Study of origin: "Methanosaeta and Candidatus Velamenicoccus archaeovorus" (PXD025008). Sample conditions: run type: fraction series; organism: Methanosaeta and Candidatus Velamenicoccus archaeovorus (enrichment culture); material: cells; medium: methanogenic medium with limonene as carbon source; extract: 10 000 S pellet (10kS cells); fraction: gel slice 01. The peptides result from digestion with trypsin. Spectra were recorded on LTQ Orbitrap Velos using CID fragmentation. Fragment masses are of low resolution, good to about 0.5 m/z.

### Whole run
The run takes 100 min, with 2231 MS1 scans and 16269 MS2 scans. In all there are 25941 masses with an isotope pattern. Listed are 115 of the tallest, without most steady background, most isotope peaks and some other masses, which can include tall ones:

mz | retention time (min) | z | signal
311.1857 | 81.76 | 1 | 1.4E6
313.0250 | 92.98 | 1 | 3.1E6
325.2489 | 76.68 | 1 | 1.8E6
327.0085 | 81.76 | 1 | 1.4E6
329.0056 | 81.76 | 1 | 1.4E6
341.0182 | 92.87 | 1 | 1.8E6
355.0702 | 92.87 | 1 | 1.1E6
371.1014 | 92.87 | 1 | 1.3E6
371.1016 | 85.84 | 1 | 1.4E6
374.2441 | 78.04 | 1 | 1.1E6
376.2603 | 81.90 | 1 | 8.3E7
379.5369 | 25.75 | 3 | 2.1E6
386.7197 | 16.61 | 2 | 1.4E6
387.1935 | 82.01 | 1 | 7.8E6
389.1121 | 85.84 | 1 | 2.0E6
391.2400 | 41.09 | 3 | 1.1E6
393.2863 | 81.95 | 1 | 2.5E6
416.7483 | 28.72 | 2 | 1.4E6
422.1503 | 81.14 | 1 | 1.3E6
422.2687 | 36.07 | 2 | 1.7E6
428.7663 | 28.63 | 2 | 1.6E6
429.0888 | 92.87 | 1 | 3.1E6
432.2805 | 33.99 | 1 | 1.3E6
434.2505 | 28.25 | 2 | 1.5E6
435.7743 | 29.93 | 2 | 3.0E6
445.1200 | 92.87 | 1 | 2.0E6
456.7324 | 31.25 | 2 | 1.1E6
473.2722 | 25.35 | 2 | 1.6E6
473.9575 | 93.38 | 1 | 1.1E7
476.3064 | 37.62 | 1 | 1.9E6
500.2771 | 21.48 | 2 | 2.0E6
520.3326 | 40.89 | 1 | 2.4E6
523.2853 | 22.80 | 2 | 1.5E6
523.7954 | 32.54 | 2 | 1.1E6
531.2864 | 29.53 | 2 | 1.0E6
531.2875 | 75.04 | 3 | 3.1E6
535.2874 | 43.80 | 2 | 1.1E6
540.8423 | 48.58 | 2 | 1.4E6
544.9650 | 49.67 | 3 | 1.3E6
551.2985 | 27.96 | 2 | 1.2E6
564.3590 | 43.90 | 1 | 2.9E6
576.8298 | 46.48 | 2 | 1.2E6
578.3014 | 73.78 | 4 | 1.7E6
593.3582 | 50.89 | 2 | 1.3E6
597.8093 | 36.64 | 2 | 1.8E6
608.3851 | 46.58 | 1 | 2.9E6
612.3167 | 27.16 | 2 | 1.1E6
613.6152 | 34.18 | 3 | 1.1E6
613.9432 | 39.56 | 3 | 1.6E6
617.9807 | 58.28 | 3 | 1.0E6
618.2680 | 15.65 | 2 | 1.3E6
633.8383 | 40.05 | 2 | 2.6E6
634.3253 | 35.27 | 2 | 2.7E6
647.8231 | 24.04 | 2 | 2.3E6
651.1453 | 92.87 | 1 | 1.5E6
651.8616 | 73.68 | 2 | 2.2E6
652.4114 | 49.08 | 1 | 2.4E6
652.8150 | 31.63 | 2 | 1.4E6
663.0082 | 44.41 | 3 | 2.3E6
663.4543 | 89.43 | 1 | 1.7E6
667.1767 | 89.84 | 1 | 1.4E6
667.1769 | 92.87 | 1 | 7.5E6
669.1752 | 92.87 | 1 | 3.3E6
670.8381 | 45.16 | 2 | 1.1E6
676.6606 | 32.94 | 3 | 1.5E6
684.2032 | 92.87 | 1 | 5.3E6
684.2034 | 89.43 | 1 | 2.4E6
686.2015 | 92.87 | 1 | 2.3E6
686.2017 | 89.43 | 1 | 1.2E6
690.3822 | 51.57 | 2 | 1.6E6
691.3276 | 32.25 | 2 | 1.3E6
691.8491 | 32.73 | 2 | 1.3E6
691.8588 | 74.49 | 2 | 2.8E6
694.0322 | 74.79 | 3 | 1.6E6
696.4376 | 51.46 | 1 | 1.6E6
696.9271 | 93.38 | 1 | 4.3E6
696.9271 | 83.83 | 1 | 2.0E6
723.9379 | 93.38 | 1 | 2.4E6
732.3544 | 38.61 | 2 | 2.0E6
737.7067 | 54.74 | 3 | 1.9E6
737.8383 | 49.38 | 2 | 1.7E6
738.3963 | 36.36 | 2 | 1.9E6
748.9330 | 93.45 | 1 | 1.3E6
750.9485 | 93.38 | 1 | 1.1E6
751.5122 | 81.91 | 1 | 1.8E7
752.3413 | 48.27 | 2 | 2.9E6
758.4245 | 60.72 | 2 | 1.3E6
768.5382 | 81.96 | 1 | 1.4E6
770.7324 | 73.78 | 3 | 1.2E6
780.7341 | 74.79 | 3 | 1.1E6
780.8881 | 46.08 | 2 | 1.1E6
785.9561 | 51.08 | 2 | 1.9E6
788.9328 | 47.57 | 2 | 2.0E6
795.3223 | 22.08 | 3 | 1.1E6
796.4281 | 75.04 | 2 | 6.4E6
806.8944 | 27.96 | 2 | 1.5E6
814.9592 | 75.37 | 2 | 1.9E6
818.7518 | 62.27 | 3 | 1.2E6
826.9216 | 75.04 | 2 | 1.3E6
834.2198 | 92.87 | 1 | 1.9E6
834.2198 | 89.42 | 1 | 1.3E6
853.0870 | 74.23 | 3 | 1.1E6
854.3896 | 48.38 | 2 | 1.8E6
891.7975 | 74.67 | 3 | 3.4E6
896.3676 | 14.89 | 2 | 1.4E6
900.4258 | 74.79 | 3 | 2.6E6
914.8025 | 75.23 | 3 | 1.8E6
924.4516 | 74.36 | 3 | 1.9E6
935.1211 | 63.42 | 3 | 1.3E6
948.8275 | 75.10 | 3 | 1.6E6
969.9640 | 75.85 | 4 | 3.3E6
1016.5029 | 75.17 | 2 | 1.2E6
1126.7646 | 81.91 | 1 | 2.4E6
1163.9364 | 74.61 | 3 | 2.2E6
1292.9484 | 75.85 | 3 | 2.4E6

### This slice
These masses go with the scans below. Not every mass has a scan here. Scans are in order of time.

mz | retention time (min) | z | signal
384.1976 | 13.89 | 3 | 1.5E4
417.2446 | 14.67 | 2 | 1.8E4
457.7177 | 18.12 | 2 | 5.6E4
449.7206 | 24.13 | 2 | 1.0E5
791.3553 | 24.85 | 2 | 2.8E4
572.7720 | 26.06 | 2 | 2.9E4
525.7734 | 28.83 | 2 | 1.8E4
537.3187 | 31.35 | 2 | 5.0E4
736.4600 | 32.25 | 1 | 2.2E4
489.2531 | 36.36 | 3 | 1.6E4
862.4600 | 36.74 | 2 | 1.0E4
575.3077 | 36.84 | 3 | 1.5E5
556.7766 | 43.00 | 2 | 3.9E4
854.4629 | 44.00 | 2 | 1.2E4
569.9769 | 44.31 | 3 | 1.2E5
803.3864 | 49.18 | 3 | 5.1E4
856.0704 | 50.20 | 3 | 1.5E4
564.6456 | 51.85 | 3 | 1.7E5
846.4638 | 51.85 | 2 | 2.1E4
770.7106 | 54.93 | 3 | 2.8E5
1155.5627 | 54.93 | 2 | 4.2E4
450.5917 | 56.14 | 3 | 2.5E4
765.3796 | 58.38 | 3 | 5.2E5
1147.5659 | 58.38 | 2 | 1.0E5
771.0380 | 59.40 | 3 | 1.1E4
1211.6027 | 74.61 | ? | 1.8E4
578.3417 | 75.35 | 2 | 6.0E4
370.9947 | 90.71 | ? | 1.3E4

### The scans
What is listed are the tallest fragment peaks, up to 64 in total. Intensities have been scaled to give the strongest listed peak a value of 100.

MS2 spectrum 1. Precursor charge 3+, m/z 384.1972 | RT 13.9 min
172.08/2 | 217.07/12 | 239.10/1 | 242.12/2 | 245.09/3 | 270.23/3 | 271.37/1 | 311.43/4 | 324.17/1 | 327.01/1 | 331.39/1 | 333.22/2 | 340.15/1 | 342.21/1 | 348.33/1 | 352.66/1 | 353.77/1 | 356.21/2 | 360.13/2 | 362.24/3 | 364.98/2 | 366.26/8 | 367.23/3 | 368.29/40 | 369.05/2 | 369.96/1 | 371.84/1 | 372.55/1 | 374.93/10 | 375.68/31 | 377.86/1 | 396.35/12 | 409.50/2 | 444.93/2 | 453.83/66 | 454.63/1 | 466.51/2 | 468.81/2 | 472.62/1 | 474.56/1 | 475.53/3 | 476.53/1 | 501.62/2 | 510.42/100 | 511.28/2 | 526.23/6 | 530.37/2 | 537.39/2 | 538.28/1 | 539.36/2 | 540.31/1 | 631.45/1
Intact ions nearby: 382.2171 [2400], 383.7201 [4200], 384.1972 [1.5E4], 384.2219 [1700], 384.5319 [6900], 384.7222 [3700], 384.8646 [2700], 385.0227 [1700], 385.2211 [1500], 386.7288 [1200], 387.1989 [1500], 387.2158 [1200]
Top candidate: MIDSGAKDVSK - 90%
Fragment matches: a2 or y2-NH3 = 217.07; b2 = 245.09; y3 = 333.22; b3 = 360.13; y8++ = 396.35; y9++ = 453.83; y10++ = 510.42

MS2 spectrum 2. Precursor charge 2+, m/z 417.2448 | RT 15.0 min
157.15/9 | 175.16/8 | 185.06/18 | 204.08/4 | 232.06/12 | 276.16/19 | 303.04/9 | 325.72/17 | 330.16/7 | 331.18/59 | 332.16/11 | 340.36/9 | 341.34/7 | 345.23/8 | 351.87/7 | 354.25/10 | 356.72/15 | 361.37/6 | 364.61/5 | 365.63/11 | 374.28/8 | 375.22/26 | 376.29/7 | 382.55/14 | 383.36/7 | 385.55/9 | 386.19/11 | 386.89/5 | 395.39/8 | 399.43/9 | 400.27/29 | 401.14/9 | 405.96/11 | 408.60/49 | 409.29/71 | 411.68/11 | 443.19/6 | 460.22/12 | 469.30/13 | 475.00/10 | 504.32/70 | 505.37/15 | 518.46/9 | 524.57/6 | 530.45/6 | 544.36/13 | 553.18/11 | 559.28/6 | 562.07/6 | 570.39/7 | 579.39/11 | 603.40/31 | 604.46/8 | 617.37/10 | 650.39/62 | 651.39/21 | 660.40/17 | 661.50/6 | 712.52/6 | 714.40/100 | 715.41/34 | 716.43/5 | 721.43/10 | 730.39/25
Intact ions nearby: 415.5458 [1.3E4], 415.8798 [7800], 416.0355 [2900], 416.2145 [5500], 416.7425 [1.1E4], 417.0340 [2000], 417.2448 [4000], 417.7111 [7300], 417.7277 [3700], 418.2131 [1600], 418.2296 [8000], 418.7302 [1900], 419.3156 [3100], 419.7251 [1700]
Top candidate: no peptide assigned

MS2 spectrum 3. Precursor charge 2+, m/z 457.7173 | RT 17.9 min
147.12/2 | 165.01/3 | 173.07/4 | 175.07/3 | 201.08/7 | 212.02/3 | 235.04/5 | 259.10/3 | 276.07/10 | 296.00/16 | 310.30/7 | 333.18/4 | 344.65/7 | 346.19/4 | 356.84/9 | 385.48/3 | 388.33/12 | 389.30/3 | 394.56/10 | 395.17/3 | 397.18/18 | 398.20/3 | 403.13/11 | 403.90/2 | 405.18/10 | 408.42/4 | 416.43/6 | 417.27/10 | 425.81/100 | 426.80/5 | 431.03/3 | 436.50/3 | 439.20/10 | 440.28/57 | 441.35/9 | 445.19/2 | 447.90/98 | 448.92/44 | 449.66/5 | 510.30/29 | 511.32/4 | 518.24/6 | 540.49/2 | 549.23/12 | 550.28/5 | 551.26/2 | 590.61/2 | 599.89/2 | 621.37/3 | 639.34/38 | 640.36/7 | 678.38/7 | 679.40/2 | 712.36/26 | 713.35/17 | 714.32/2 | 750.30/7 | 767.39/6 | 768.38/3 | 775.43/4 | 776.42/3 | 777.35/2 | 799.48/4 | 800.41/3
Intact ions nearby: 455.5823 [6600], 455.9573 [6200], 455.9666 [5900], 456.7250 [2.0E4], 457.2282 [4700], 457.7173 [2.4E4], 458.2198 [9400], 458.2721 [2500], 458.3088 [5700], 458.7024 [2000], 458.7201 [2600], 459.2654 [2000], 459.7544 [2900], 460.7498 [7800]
Top candidate: M(ox)QELSYK - 99%
Fragment matches: y1 = 147.12; b2-NH3 = 259.10; b2 = 276.07; y2 = 310.30; y3 = 397.18; y3 isotope = 398.20; b3 = 405.18; y4 = 510.30; y4 isotope = 511.32; b4 = 518.24; y5-H2O = 621.37; y5 = 639.34; y5 isotope = 640.36; y6 = 767.39

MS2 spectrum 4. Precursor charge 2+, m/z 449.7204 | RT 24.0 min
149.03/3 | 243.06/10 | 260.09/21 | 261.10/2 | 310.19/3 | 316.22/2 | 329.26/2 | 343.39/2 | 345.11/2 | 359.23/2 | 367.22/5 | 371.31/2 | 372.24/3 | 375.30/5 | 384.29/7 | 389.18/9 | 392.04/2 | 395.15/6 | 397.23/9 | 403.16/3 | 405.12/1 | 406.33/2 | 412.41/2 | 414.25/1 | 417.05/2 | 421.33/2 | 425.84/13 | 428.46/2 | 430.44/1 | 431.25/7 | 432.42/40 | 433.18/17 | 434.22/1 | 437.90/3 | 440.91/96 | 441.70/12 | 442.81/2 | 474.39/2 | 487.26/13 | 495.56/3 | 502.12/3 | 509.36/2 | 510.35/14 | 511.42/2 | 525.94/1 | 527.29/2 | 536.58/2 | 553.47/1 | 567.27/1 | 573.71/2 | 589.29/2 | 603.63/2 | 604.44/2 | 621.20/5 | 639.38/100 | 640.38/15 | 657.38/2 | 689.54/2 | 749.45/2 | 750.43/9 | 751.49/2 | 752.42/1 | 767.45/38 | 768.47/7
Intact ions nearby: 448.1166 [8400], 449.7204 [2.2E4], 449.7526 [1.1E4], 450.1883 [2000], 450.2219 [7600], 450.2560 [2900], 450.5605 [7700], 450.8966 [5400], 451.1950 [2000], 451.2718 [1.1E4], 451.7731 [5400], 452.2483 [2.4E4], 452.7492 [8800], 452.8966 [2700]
Compared with scan 3, the neutral mass is about 15.99 Da lighter. Recurring here: scan 3's y2, y3, y4, y5 and y6. Moved by the same mass: that scan's b2 to 260.09, b3 to 389.18, b4 to 502.12.
Top candidate: MQELSYK - 99%
Fragment matches: b2-NH3 = 243.06; b2 = 260.09; y2 = 310.19; b3-NH3 = 372.24; y6++ = 384.29; b3 = 389.18; y3 = 397.23; prec-H2O++ = 440.91; b4 = 502.12; y4 = 510.35; y4 isotope = 511.42; y5 = 639.38; y5 isotope = 640.38; y6-NH3 = 750.43; y6-NH3 isotope = 751.49; y6 = 767.45; y6 isotope = 768.47

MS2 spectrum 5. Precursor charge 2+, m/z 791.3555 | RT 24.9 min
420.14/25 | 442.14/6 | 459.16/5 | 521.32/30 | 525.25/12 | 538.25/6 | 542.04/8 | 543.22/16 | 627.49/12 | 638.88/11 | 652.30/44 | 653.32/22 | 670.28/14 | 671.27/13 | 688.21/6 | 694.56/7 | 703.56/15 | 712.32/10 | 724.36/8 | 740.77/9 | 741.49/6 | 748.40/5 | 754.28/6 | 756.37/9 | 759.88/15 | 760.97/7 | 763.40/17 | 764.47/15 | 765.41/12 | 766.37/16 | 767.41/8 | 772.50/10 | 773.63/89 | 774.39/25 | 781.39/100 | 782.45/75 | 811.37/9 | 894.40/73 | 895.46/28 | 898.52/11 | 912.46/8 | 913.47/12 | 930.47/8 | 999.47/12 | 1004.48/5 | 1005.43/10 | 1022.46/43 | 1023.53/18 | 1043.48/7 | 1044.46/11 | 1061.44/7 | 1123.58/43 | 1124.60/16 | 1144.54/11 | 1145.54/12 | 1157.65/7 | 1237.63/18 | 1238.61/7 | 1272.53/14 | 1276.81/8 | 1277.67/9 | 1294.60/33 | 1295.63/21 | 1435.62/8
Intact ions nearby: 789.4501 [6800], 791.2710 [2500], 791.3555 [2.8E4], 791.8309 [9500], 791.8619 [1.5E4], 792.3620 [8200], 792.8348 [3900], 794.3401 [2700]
Top candidate: TGEGNTQIEMTSADK - 99%
Fragment matches: y4 = 420.14; b5-NH3 = 442.14; b5 = 459.16; y5 = 521.32; b6-NH3 = 543.22; y6 = 652.30; y6 isotope = 653.32; b7-H2O = 670.28; b7 = 688.21; y13++ = 712.32; y14++ = 740.77; y7 = 781.39; y8 = 894.40; y8 isotope = 895.46; b9-H2O = 912.46; b9-NH3 = 913.47; b9 = 930.47; y9-H2O = 1004.48; y9-NH3 = 1005.43; y9 = 1022.46; y9 isotope = 1023.53; b10-H2O = 1043.48; b10-NH3 = 1044.46; b10 = 1061.44; y10 = 1123.58; y10 isotope = 1124.60; b11-H2O = 1144.54; b11-NH3 = 1145.54; y11 = 1237.63; y11 isotope = 1238.61; y12 = 1294.60; y12 isotope = 1295.63; b14 = 1435.62

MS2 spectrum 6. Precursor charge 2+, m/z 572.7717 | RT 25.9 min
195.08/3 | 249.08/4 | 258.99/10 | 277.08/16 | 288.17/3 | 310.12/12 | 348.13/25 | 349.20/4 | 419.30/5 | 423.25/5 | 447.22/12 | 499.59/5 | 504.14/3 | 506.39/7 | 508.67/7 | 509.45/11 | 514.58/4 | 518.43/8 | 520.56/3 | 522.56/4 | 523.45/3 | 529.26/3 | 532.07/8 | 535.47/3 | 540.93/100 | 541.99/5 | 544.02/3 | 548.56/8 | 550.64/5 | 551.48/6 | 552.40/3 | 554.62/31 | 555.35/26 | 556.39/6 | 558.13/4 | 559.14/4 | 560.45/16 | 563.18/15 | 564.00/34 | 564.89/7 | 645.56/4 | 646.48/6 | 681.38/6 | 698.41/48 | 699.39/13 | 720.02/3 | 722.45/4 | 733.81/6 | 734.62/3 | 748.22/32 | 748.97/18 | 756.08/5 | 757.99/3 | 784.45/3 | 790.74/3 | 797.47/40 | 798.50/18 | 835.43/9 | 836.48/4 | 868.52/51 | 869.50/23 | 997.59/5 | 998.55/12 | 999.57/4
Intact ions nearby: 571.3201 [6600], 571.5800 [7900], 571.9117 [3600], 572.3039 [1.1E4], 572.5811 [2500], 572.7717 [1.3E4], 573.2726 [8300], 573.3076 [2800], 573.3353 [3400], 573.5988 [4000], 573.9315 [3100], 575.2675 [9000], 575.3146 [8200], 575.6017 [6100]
Top candidate: M(ox)EAVQM(ox)LYK - 99%
Fragment matches: a2 = 249.08; b2-H2O = 258.99; b2 = 277.08; y2 = 310.12; b3 = 348.13; y3 = 423.25; b4 = 447.22; prec-H2O++ = 564.00; y5-NH3 = 681.38; y5 = 698.41; y5 isotope = 699.39; b6 = 722.45; y6 = 797.47; y6 isotope = 798.50; b7 = 835.43; b7 isotope = 836.48; y7 = 868.52; y7 isotope = 869.50; y8 = 997.59; b8 = 998.55; b8 isotope = 999.57

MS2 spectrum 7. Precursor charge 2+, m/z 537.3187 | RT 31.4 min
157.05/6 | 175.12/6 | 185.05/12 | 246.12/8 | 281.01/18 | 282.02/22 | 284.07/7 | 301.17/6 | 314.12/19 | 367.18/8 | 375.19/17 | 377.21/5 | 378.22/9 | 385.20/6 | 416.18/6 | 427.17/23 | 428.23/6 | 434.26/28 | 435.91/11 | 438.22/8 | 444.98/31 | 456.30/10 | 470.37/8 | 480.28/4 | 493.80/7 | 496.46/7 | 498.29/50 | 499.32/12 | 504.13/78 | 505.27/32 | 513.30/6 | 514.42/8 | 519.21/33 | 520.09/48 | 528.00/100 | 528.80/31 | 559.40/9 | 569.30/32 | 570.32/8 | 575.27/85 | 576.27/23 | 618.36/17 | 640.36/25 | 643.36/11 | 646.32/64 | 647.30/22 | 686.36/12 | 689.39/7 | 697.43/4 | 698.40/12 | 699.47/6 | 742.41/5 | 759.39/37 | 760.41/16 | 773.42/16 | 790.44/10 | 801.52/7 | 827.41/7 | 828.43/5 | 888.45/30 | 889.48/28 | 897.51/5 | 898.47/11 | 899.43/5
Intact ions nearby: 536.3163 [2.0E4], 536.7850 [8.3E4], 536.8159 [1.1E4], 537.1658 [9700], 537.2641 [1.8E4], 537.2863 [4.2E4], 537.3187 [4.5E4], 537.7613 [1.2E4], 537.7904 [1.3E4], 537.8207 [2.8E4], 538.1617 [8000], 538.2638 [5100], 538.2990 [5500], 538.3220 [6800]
Top candidate: AIVTAIAGTTR - 99%
Fragment matches: y1 = 175.12; b2 = 185.05; b3 = 284.07; b4-H2O = 367.18; y3 = 377.21; b4 = 385.20; y4-H2O = 416.18; y4 = 434.26; b5-H2O = 438.22; b5 = 456.30; y5 = 505.27; prec-H2O++ = 528.00; b6 = 569.30; b6 isotope = 570.32; y6 = 618.36; b7 = 640.36; y7 = 689.39; b8 = 697.43; y8-NH3 = 773.42; y8 = 790.44; y9 = 889.48

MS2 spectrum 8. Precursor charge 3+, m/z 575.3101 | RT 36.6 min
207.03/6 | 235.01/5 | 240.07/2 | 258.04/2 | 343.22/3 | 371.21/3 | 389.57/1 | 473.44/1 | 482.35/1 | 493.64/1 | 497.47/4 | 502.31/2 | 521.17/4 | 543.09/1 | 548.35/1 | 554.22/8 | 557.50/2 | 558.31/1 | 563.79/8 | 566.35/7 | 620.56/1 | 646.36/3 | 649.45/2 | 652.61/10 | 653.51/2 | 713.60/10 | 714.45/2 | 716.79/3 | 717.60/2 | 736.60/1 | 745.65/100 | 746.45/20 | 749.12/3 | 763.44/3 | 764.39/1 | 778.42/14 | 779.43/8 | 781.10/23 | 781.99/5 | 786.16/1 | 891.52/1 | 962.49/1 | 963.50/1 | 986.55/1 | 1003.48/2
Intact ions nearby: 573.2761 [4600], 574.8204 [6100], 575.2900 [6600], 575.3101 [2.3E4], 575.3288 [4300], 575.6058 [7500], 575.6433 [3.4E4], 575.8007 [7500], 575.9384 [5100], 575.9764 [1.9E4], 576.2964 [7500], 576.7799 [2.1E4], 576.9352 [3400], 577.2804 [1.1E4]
Top candidate: YAGEM(ox)GLVIKPM(ox)AIAK - 90%
Fragment matches: a2 = 207.03; b2 = 235.01; y14+++ = 497.47; y15+++ = 521.17; y6 = 646.36; y12++ = 652.61; y13++ = 716.79; y14++ = 745.65; y15++ = 781.10

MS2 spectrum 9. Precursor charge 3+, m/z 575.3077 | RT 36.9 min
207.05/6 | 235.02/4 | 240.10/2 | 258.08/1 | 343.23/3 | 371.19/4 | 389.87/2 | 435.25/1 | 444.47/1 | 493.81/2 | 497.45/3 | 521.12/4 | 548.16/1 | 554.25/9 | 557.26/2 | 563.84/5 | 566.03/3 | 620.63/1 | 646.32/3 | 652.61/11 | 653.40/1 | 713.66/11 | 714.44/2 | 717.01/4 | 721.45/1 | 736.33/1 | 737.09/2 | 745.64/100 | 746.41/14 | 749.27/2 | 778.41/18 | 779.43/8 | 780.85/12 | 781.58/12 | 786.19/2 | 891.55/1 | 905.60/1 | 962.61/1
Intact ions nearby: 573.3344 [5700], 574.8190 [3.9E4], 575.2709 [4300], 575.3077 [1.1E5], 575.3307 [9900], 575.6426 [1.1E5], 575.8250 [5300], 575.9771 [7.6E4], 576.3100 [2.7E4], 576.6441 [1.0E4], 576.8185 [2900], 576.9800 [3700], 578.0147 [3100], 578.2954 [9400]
The same precursor as scan 8 and at about the same time. Shared peaks include that scan's b2, y6, y12++, y13++, y14++, y14+++ and y15+++.
Top candidate: YAGEM(ox)GLVIKPM(ox)AIAK - 90%
Fragment matches: a2 = 207.05; b2 = 235.02; y14+++ = 497.45; y15+++ = 521.12; y6 = 646.32; y12++ = 652.61; y13++ = 717.01; y14++ = 745.64

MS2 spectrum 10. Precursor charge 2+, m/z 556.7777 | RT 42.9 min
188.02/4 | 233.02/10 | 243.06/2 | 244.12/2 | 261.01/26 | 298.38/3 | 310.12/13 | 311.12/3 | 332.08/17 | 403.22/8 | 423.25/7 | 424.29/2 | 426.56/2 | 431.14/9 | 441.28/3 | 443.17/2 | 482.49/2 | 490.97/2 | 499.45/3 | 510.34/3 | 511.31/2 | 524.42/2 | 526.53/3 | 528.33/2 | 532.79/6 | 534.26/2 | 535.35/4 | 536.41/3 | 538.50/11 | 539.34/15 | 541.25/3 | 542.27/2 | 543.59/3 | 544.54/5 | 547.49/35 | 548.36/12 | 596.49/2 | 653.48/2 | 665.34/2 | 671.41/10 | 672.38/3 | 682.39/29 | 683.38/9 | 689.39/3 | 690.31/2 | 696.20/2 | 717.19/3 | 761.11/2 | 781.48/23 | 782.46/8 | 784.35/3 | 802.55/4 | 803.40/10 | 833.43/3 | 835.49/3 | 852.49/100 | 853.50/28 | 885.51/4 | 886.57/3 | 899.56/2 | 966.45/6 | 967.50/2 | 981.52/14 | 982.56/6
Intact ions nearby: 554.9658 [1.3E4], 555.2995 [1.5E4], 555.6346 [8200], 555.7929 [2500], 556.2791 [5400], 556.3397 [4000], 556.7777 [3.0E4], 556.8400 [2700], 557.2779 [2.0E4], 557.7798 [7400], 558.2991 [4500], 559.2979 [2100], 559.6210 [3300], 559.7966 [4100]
Relative to scan 6, the neutral mass is about 31.99 Da lighter. Shared peaks include that scan's y2 and y3. Moved by the same mass: scan 6's b6 to 690.31, b7 to 803.40, b8 to 966.45.
Top candidate: MEAVQMLYK - 99%
Fragment matches: a2 = 233.02; b2-H2O = 243.06; b2 = 261.01; y2 = 310.12; b3 = 332.08; a4 = 403.22; y3 = 423.25; y3 isotope = 424.29; b4 = 431.14; b5-H2O = 541.25; prec-H2O++ = 547.49; y5-NH3 = 665.34; y5 = 682.39; y5 isotope = 683.38; b6 = 690.31; y6 = 781.48; y6 isotope = 782.46; b7 = 803.40; y7-NH3 = 835.49; y7 = 852.49; y7 isotope = 853.50; b8 = 966.45; b8 isotope = 967.50; y8 = 981.52; y8 isotope = 982.56

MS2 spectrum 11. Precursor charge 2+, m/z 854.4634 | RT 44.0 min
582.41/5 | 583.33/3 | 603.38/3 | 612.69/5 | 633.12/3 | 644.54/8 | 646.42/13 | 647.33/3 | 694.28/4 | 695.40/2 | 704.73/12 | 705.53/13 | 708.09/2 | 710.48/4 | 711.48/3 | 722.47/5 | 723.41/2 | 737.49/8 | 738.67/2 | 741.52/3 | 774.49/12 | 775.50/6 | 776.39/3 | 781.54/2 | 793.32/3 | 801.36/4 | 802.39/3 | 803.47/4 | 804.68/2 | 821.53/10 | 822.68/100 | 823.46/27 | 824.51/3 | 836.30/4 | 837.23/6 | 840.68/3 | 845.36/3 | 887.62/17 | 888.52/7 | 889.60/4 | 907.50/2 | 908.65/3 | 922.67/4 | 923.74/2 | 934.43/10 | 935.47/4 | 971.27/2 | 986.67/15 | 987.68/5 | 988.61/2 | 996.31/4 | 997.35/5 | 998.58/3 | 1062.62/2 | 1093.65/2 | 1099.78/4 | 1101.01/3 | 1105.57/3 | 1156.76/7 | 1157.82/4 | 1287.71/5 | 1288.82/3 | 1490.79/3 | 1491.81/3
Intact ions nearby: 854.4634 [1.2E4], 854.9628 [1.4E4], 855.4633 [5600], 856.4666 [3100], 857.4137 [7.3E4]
Top candidate: YAGEMGLVIKPM(ox)AIAK - 99%
Fragment matches: y6 = 646.42; y6 isotope = 647.33; a7 = 694.28; b7 = 722.47; b7 isotope = 723.41; y7 = 774.49; y7 isotope = 775.50; b8-H2O = 803.47; b8 = 821.53; y8 = 887.62; y8 isotope = 888.52; b9 = 934.43; b9 isotope = 935.47; y9 = 986.67; y9 isotope = 987.68; b10 = 1062.62; y10 = 1099.78; y11 = 1156.76; y11 isotope = 1157.82; y12 = 1287.71; b14 = 1490.79; b14 isotope = 1491.81

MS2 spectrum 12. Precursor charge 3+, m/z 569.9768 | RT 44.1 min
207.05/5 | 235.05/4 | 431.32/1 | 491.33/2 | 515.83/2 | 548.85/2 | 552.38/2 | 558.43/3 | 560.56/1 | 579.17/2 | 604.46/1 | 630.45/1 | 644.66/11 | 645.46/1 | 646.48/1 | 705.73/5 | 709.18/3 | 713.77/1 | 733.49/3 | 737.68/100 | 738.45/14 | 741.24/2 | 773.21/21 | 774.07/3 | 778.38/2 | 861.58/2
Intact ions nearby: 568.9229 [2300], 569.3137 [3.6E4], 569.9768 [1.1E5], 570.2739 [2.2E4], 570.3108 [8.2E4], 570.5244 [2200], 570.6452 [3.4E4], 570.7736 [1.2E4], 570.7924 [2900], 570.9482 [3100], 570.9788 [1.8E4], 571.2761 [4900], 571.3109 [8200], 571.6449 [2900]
Relative to scan 9, this peptide measures about 15.99 Da lighter. The peaks in common include that scan's b2. Shifted by that mass, divided by the ion's charge: that scan's y12++ to 644.66, y13++ to 709.18, y14++ to 737.68, y15+++ to 515.83.
Top candidate: YAGEMGLVIKPM(ox)AIAK - 80%; or YAGEM(ox)GLVIKPMAIAK - 15%
The doubt is over which residue is modified.
Fragment matches under the best match: a2 = 207.05; b2 = 235.05; y15+++ = 515.83; y12++ = 644.66; y13++ = 709.18; y14++ = 737.68; y15++ = 773.21

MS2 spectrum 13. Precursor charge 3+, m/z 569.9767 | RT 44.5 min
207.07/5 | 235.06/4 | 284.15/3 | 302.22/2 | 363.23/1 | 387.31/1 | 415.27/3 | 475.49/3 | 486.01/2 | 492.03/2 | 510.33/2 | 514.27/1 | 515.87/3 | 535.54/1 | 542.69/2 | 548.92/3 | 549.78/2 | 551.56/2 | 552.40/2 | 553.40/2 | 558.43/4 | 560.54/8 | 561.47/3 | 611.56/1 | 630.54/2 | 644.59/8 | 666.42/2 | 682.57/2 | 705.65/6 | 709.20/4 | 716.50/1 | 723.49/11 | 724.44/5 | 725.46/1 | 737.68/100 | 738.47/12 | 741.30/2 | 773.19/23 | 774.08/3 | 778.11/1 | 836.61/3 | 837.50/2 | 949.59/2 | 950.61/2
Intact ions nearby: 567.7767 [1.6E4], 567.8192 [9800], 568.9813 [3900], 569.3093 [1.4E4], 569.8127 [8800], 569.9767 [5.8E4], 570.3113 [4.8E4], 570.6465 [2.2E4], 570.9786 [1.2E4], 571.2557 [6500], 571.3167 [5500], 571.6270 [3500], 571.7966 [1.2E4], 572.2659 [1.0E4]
Compared with scan 9, this peptide measures about 15.99 Da lighter. Recurring here: that scan's b2. Moved by the same mass, divided by the ion's charge: scan 9's y6 to 630.54, y12++ to 644.59, y13++ to 709.20, y14++ to 737.68, y15+++ to 515.87.
Top candidate: YAGEM(ox)GLVIKPMAIAK - 98%
Fragment matches: a2 = 207.07; b2 = 235.06; y15+++ = 515.87; y6 = 630.54; y12++ = 644.59; y13++ = 709.20; y14++ = 737.68; y15++ = 773.19

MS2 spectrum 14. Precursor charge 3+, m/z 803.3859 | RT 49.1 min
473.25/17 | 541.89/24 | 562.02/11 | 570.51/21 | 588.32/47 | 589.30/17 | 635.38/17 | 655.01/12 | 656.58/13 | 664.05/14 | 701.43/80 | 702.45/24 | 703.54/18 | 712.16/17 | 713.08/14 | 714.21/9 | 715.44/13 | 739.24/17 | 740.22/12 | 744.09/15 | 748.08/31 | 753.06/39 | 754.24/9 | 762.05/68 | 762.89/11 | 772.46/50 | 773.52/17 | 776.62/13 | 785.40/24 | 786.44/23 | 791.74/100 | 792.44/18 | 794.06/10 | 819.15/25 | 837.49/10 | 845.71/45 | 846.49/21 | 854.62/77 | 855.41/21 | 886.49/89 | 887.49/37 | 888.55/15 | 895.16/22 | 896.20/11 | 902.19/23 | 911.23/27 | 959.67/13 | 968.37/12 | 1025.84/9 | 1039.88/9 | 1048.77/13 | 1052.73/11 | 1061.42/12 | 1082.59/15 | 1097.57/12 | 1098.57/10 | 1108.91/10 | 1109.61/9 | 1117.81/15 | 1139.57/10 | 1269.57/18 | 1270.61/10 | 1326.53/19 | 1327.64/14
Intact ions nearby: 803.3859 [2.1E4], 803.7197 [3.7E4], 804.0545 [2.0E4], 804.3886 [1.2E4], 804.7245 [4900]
Top candidate: VGGVQEHTSSDGDGPVNALDNALR - 99%
Fragment matches: y4 = 473.25; y10++ = 541.89; y5 = 588.32; y5 isotope = 589.30; b13++ = 635.38; y13++ = 656.58; b14++ = 664.05; y6 = 701.43; y6 isotope = 702.45; b16-H2O++ = 753.06; b16++ = 762.05; y7 = 772.46; y7 isotope = 773.52; b17++ = 819.15; b18++ = 854.62; y8 = 886.49; y8 isotope = 887.49; b19++ or y18-H2O++ = 911.23; b20++ = 968.37; y20++ = 1048.77; y10 = 1082.59; b11 = 1097.57; b11 isotope = 1098.57; b23++ or y22-H2O++ = 1117.81; y11 = 1139.57; b13 = 1269.57; b13 isotope = 1270.61; b14 = 1326.53; b14 isotope = 1327.64

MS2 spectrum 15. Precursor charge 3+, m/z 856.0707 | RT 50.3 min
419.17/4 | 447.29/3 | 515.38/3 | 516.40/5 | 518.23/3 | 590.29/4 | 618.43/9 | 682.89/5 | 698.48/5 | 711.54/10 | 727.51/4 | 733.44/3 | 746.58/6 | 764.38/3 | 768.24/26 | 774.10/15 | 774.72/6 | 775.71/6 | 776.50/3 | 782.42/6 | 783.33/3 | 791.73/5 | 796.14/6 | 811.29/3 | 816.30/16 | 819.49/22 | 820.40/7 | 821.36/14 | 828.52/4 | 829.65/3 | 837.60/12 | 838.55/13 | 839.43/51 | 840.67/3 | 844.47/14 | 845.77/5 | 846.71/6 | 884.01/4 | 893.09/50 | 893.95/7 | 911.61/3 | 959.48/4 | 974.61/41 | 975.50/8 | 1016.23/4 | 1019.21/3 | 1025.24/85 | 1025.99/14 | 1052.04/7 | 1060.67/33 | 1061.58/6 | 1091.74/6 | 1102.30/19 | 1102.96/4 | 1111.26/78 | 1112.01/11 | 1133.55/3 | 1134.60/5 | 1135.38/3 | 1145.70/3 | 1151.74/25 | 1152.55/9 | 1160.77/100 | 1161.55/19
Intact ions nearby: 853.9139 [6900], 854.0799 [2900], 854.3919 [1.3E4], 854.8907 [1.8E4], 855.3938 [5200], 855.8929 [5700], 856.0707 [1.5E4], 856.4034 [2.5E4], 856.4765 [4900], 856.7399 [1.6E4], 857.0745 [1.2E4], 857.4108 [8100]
Top candidate: FVVTATYFSEGEGNYRDVNQNR - 98%
Fragment matches: b4 = 447.29; b5 = 518.23; y10++ = 618.43; y11++ = 682.89; y12++ = 711.54; b7-H2O = 764.38; y20+++ = 774.10; b7 = 782.42; b7 isotope = 783.33; y14++ = 819.49; y15++ = 893.09; y16++ = 974.61; y17++ = 1025.24; y18++ = 1060.67; y19++ = 1111.26; b10 = 1145.70; y20-H2O++ = 1151.74; y20++ = 1160.77

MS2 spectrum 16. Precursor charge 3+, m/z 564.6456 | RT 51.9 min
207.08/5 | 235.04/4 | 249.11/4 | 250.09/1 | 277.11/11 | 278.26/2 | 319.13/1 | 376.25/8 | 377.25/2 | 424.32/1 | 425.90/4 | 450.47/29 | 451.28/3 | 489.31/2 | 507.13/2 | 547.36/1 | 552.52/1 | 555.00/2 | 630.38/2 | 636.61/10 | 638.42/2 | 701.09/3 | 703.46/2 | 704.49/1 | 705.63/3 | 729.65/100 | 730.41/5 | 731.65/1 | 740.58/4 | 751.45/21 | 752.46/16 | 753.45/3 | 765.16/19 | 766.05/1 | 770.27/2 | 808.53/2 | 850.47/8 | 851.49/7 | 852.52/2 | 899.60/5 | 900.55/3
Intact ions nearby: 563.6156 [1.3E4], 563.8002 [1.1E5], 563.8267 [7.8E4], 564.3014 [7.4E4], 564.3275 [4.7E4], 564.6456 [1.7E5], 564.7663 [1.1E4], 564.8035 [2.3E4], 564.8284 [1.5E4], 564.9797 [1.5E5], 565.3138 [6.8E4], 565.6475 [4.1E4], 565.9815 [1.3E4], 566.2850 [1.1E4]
Against scan 13, the neutral mass is about 15.99 Da lighter. Recurring here: scan 13's b2. Moved by the same mass, divided by the ion's charge: that scan's y12++ to 636.61, y13++ to 701.09, y14++ to 729.65, y15++ to 765.16.
Top candidate: YAGEMGLVIKPMAIAK - 90%
Fragment matches: a2 = 207.08; b2 = 235.04; y12++ = 636.61; y13++ = 701.09; y14++ = 729.65; y7-H2O = 740.58; y15++ = 765.16

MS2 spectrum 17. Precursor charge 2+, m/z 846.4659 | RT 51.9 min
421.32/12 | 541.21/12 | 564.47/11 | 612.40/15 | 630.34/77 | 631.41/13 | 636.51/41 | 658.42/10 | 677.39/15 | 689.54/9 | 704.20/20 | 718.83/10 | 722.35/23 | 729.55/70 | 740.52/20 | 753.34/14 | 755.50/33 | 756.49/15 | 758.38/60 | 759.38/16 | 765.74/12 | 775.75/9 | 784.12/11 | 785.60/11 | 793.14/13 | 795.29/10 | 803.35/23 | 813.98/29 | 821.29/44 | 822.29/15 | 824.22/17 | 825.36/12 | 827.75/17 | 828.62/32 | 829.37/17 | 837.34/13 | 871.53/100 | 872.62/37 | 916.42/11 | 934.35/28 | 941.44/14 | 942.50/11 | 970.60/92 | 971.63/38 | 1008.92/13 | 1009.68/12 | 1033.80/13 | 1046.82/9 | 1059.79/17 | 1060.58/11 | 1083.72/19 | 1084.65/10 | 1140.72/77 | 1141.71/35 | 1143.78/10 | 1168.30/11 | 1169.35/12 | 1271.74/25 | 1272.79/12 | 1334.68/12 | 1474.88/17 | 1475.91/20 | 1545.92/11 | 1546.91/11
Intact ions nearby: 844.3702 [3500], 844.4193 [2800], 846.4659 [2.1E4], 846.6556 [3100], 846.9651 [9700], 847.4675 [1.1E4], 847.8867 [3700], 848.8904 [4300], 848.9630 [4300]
Compared with scan 13, this peptide measures about 15.99 Da lighter. The peaks in common include that scan's y6. Moved by the same mass, divided by the ion's charge: that scan's y12++ to 636.51, y14++ to 729.55.
Top candidate: YAGEMGLVIKPMAIAK - 99%
Fragment matches: y6-H2O = 612.40; y6 = 630.34; y6 isotope = 631.41; y12++ = 636.51; b7-H2O = 704.20; b7 = 722.35; y14++ = 729.55; y7-H2O = 740.52; y7 = 758.38; y7 isotope = 759.38; b8-H2O = 803.35; b8 = 821.29; b8 isotope = 822.29; prec-H2O++ = 837.34; y8 = 871.53; y8 isotope = 872.62; b9-H2O = 916.42; b9 = 934.35; y9 = 970.60; y9 isotope = 971.63; y10 = 1083.72; y10 isotope = 1084.65; y11 = 1140.72; y11 isotope = 1141.71; y12 = 1271.74; y12 isotope = 1272.79; b14 = 1474.88; b14 isotope = 1475.91; b15 = 1545.92; b15 isotope = 1546.91

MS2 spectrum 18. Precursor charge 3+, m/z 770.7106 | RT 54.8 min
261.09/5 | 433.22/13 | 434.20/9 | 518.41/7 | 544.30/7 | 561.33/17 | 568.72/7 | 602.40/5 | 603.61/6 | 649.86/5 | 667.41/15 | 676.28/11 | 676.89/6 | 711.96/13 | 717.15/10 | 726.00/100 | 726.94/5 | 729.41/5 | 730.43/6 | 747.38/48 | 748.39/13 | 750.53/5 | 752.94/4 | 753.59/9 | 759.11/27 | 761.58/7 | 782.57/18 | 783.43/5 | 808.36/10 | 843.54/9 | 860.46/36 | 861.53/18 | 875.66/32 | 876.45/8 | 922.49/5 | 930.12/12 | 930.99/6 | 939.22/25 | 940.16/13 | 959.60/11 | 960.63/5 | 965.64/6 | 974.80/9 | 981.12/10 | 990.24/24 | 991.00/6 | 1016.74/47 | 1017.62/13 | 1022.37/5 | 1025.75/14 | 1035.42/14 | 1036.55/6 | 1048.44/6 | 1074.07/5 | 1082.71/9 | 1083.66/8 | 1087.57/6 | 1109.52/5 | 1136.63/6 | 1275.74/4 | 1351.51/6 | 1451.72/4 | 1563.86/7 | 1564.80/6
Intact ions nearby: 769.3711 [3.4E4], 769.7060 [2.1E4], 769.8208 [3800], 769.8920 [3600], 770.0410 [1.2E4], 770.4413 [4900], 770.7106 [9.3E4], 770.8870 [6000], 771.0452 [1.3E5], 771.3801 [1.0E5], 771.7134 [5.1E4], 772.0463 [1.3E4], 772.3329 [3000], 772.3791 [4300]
Top candidate: TNM(ox)APNYNITSQVIWQTANK - 99%
Fragment matches: y2 = 261.09; y4 = 433.22; y5 = 561.33; b10++ = 568.72; b12-H2O++ = 667.41; b12++ = 676.28; b13++ = 726.00; y6-H2O = 729.41; y6-NH3 = 730.43; y6 = 747.38; y6 isotope = 748.39; b14++ = 782.57; b7 = 808.36; y7 = 860.46; y7 isotope = 861.53; b15++ = 875.66; b8 = 922.49; y16-H2O++ = 930.12; y16++ = 939.22; y8 = 959.60; y8 isotope = 960.63; y17-H2O++ = 965.64; y17++ = 974.80; b17-H2O++ = 981.12; b17++ = 990.24; b18-H2O++ = 1016.74; b18++ = 1025.75; b9 = 1035.42; b9 isotope = 1036.55; b19++ = 1082.71; y9 = 1087.57; b10 = 1136.63; y11 = 1275.74; b12 = 1351.51; b14 = 1563.86; b14 isotope = 1564.80

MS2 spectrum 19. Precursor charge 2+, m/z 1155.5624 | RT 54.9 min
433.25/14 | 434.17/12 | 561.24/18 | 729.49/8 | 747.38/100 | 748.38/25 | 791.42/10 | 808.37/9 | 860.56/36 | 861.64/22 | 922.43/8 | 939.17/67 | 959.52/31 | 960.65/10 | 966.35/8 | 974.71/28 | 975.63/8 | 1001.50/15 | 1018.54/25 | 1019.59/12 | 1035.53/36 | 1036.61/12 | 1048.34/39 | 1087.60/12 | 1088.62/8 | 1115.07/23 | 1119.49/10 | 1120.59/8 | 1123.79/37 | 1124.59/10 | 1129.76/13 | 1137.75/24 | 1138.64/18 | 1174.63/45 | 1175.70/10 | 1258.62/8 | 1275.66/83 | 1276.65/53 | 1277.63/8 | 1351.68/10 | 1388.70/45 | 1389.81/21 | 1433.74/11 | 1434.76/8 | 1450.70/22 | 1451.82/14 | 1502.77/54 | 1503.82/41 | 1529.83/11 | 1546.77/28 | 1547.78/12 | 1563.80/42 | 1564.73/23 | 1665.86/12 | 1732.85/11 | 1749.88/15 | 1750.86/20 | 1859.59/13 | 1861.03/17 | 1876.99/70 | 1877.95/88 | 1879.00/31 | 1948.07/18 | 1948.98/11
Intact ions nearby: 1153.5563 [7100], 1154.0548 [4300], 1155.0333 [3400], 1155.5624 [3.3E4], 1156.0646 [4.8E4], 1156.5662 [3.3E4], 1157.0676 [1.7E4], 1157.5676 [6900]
Same neutral mass as scan 18, in a different charge state and at about the same time. The peaks in common include scan 18's y5, y6, y7, y8, y9, y11, y16++ and y17++.
Top candidate: TNM(ox)APNYNITSQVIWQTANK - 99%
Fragment matches: y4 = 433.25; b4 = 434.17; y5 = 561.24; y6-H2O = 729.49; y6 = 747.38; y6 isotope = 748.38; b7-NH3 = 791.42; b7 = 808.37; y7 = 860.56; y7 isotope = 861.64; b8 = 922.43; y16++ = 939.17; y8 = 959.52; y8 isotope = 960.65; y17++ = 974.71; b9-NH3 = 1018.54; b9-NH3 isotope = 1019.59; b9 = 1035.53; b9 isotope = 1036.61; y18++ = 1048.34; y9 = 1087.60; y9 isotope = 1088.62; b10-NH3 = 1119.49; b10-NH3 isotope = 1120.59; y10 = 1174.63; y10 isotope = 1175.70; y11-NH3 = 1258.62; y11 = 1275.66; y11 isotope = 1276.65; b12 = 1351.68; y12 = 1388.70; y12 isotope = 1389.81; b13-NH3 = 1433.74; b13-NH3 isotope = 1434.76; b13 = 1450.70; b13 isotope = 1451.82; y13 = 1502.77; y13 isotope = 1503.82; b14-NH3 = 1546.77; b14-NH3 isotope = 1547.78; b14 = 1563.80; b14 isotope = 1564.73; y14 = 1665.86; b15-NH3 = 1732.85; b15 = 1749.88; y16 = 1876.99; b16 = 1877.95; b16 isotope = 1879.00; y17 = 1948.07; y17 isotope = 1948.98

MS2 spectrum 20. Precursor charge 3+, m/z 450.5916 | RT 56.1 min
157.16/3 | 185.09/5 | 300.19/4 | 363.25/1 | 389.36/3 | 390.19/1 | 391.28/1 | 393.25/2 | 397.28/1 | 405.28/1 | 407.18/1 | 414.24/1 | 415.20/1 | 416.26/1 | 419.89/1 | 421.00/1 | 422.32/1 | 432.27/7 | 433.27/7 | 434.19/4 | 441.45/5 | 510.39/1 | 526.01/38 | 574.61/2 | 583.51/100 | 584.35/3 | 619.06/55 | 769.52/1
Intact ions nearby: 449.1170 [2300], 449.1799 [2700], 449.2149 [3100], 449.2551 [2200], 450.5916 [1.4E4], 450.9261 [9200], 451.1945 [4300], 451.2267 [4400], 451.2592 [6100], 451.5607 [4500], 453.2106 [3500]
Top candidate: IADPLAQMHLLK - 99%
Fragment matches: a2 = 157.16; b2 = 185.09; b3 = 300.19; y10+++ = 389.36; y9++ = 526.01; y10-H2O++ = 574.61; y10++ = 583.51; y11++ = 619.06; y6 = 769.52

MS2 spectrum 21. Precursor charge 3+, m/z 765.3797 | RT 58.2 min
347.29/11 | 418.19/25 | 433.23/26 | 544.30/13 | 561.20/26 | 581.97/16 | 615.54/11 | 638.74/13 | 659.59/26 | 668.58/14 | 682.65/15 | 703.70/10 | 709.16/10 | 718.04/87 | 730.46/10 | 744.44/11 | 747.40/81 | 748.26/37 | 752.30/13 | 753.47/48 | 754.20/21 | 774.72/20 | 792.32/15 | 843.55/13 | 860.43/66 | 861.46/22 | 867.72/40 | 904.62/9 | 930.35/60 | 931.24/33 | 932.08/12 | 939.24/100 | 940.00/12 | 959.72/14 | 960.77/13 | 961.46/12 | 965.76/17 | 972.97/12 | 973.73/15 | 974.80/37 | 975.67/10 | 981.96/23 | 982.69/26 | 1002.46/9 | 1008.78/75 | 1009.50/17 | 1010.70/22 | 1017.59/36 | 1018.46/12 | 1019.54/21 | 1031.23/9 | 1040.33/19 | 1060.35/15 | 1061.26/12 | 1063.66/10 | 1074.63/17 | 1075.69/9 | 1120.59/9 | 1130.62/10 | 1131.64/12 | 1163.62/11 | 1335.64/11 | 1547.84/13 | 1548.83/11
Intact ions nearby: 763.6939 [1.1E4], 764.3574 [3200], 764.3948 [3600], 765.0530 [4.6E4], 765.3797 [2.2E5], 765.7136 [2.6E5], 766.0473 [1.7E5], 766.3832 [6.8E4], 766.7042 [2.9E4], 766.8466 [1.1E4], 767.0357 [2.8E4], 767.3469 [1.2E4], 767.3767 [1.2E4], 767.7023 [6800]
Relative to scan 18, the neutral mass is about 15.99 Da lighter. Recurring here: scan 18's y4, y5, y6, y7, y16++ and y17++. Shifted by that mass, divided by the ion's charge: that scan's b7 to 792.32, b9 to 1019.54, b10 to 1120.59, b12 to 1335.64, b12++ to 668.58.
Top candidate: TNMAPNYNITSQVIWQTANK - 99%
Fragment matches: b4 = 418.19; y4 = 433.23; y5-NH3 or y9++ = 544.30; y5 = 561.20; y11++ = 638.74; b12++ = 668.58; b13++ = 718.04; y6 = 747.40; y6 isotope = 748.26; y13++ = 752.30; b14++ = 774.72; b7 = 792.32; y7 = 860.43; y7 isotope = 861.46; b15++ = 867.72; y16++ = 939.24; b17-H2O++ = 972.97; y17++ = 974.80; b17++ = 981.96; b9-NH3 = 1002.46; b18-H2O++ = 1008.78; b18++ = 1017.59; b9 = 1019.54; y18++ = 1040.33; b19++ = 1074.63; b10 = 1120.59; b12 = 1335.64; b14 = 1547.84; b14 isotope = 1548.83

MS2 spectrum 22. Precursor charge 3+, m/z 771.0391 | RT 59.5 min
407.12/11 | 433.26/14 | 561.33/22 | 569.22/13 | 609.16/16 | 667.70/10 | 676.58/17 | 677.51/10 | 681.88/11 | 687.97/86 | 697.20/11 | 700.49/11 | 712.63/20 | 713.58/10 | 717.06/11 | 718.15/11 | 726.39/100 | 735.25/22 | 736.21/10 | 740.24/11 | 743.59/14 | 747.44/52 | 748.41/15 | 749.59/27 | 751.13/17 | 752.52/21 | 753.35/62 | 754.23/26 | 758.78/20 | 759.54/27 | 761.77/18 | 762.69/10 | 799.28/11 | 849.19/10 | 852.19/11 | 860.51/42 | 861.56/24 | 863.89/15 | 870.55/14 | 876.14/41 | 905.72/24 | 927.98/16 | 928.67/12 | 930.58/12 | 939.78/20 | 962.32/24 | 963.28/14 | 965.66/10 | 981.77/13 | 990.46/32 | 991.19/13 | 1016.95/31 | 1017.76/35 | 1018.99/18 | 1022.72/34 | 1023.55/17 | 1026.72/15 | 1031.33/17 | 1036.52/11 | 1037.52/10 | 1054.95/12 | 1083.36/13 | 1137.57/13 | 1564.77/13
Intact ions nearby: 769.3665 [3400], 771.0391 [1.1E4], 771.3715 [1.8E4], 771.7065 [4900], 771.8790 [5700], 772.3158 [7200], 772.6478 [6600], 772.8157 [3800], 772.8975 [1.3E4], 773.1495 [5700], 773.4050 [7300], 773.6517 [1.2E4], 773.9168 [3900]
Top candidate: TNM(ox)APNYN(deam)ITSQVIWQTANK - 35%; or TN(deam)M(ox)APNYNITSQVIWQTANK - 35%; or TNM(ox)APN(deam)YNITSQVIWQTANK - 15%
The doubt is over which residue is modified.
Fragment matches under the best match: y4 = 433.26; y5 = 561.33; b10++ = 569.22; b13++ = 726.39; y6 = 747.44; y6 isotope = 748.41; y13++ = 752.52; y7 = 860.51; y7 isotope = 861.56; b15++ = 876.14; y16++ or b16++ = 939.78; b17++ = 990.46; b18-H2O++ = 1016.95; b9 = 1036.52; b19++ = 1083.36; b10 = 1137.57; b14 = 1564.77

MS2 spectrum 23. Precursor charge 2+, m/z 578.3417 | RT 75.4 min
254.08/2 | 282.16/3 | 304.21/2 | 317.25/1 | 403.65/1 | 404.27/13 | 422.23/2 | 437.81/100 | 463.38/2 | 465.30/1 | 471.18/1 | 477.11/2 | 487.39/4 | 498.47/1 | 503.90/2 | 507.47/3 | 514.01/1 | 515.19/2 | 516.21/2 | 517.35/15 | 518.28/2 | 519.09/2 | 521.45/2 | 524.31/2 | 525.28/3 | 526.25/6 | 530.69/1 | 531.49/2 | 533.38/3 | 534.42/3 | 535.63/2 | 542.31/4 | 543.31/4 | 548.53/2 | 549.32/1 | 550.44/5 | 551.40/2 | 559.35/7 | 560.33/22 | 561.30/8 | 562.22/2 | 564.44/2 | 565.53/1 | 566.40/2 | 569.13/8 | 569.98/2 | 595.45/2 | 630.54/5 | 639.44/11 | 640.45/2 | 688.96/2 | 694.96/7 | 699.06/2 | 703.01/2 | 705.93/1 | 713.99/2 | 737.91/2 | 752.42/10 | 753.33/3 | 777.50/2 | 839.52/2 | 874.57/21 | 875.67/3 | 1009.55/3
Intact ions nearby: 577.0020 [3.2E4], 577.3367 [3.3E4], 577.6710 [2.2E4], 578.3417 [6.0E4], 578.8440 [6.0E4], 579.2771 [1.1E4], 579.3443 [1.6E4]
Top candidate: (pyro)-QAVPFLLSGLK - 99%
Fragment matches: a3 = 254.08; b3 = 282.16; y4 = 404.27; y8++ = 437.81; y9++ = 487.39; y5 = 517.35; y5 isotope = 518.28; b5 = 526.25; prec-H2O++ = 569.13; y6 = 630.54; b6 = 639.44; b6 isotope = 640.45; b7 = 752.42; b7 isotope = 753.33; y8 = 874.57; y8 isotope = 875.67; b10 = 1009.55

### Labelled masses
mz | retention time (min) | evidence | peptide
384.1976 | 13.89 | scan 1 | MIDSGAKDVSK
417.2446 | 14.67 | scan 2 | unassigned
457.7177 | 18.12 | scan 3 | M(ox)QELSYK
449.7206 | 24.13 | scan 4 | MQELSYK
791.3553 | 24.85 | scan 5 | TGEGNTQIEMTSADK
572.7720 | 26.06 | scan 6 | M(ox)EAVQM(ox)LYK
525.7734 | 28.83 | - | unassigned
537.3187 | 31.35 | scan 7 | AIVTAIAGTTR
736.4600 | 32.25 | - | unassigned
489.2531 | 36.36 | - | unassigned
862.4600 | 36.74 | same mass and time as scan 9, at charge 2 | YAGEM(ox)GLVIKPM(ox)AIAK
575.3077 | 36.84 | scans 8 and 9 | YAGEM(ox)GLVIKPM(ox)AIAK
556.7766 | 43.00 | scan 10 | MEAVQMLYK
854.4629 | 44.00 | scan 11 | YAGEMGLVIKPM(ox)AIAK
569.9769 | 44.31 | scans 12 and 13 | YAGEM(ox)GLVIKPMAIAK
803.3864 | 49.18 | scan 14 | VGGVQEHTSSDGDGPVNALDNALR
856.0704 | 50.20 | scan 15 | FVVTATYFSEGEGNYRDVNQNR
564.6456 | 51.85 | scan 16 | YAGEMGLVIKPMAIAK
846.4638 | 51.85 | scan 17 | YAGEMGLVIKPMAIAK
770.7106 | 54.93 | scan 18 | TNM(ox)APNYNITSQVIWQTANK
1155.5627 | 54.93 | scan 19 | TNM(ox)APNYNITSQVIWQTANK
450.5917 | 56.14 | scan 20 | IADPLAQMHLLK
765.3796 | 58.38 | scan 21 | TNMAPNYNITSQVIWQTANK
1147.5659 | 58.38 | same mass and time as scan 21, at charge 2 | TNMAPNYNITSQVIWQTANK
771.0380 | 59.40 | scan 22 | TNM(ox)APNYN(deam)ITSQVIWQTANK (site uncertain)
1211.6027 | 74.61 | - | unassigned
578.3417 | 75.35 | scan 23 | (pyro)-QAVPFLLSGLK
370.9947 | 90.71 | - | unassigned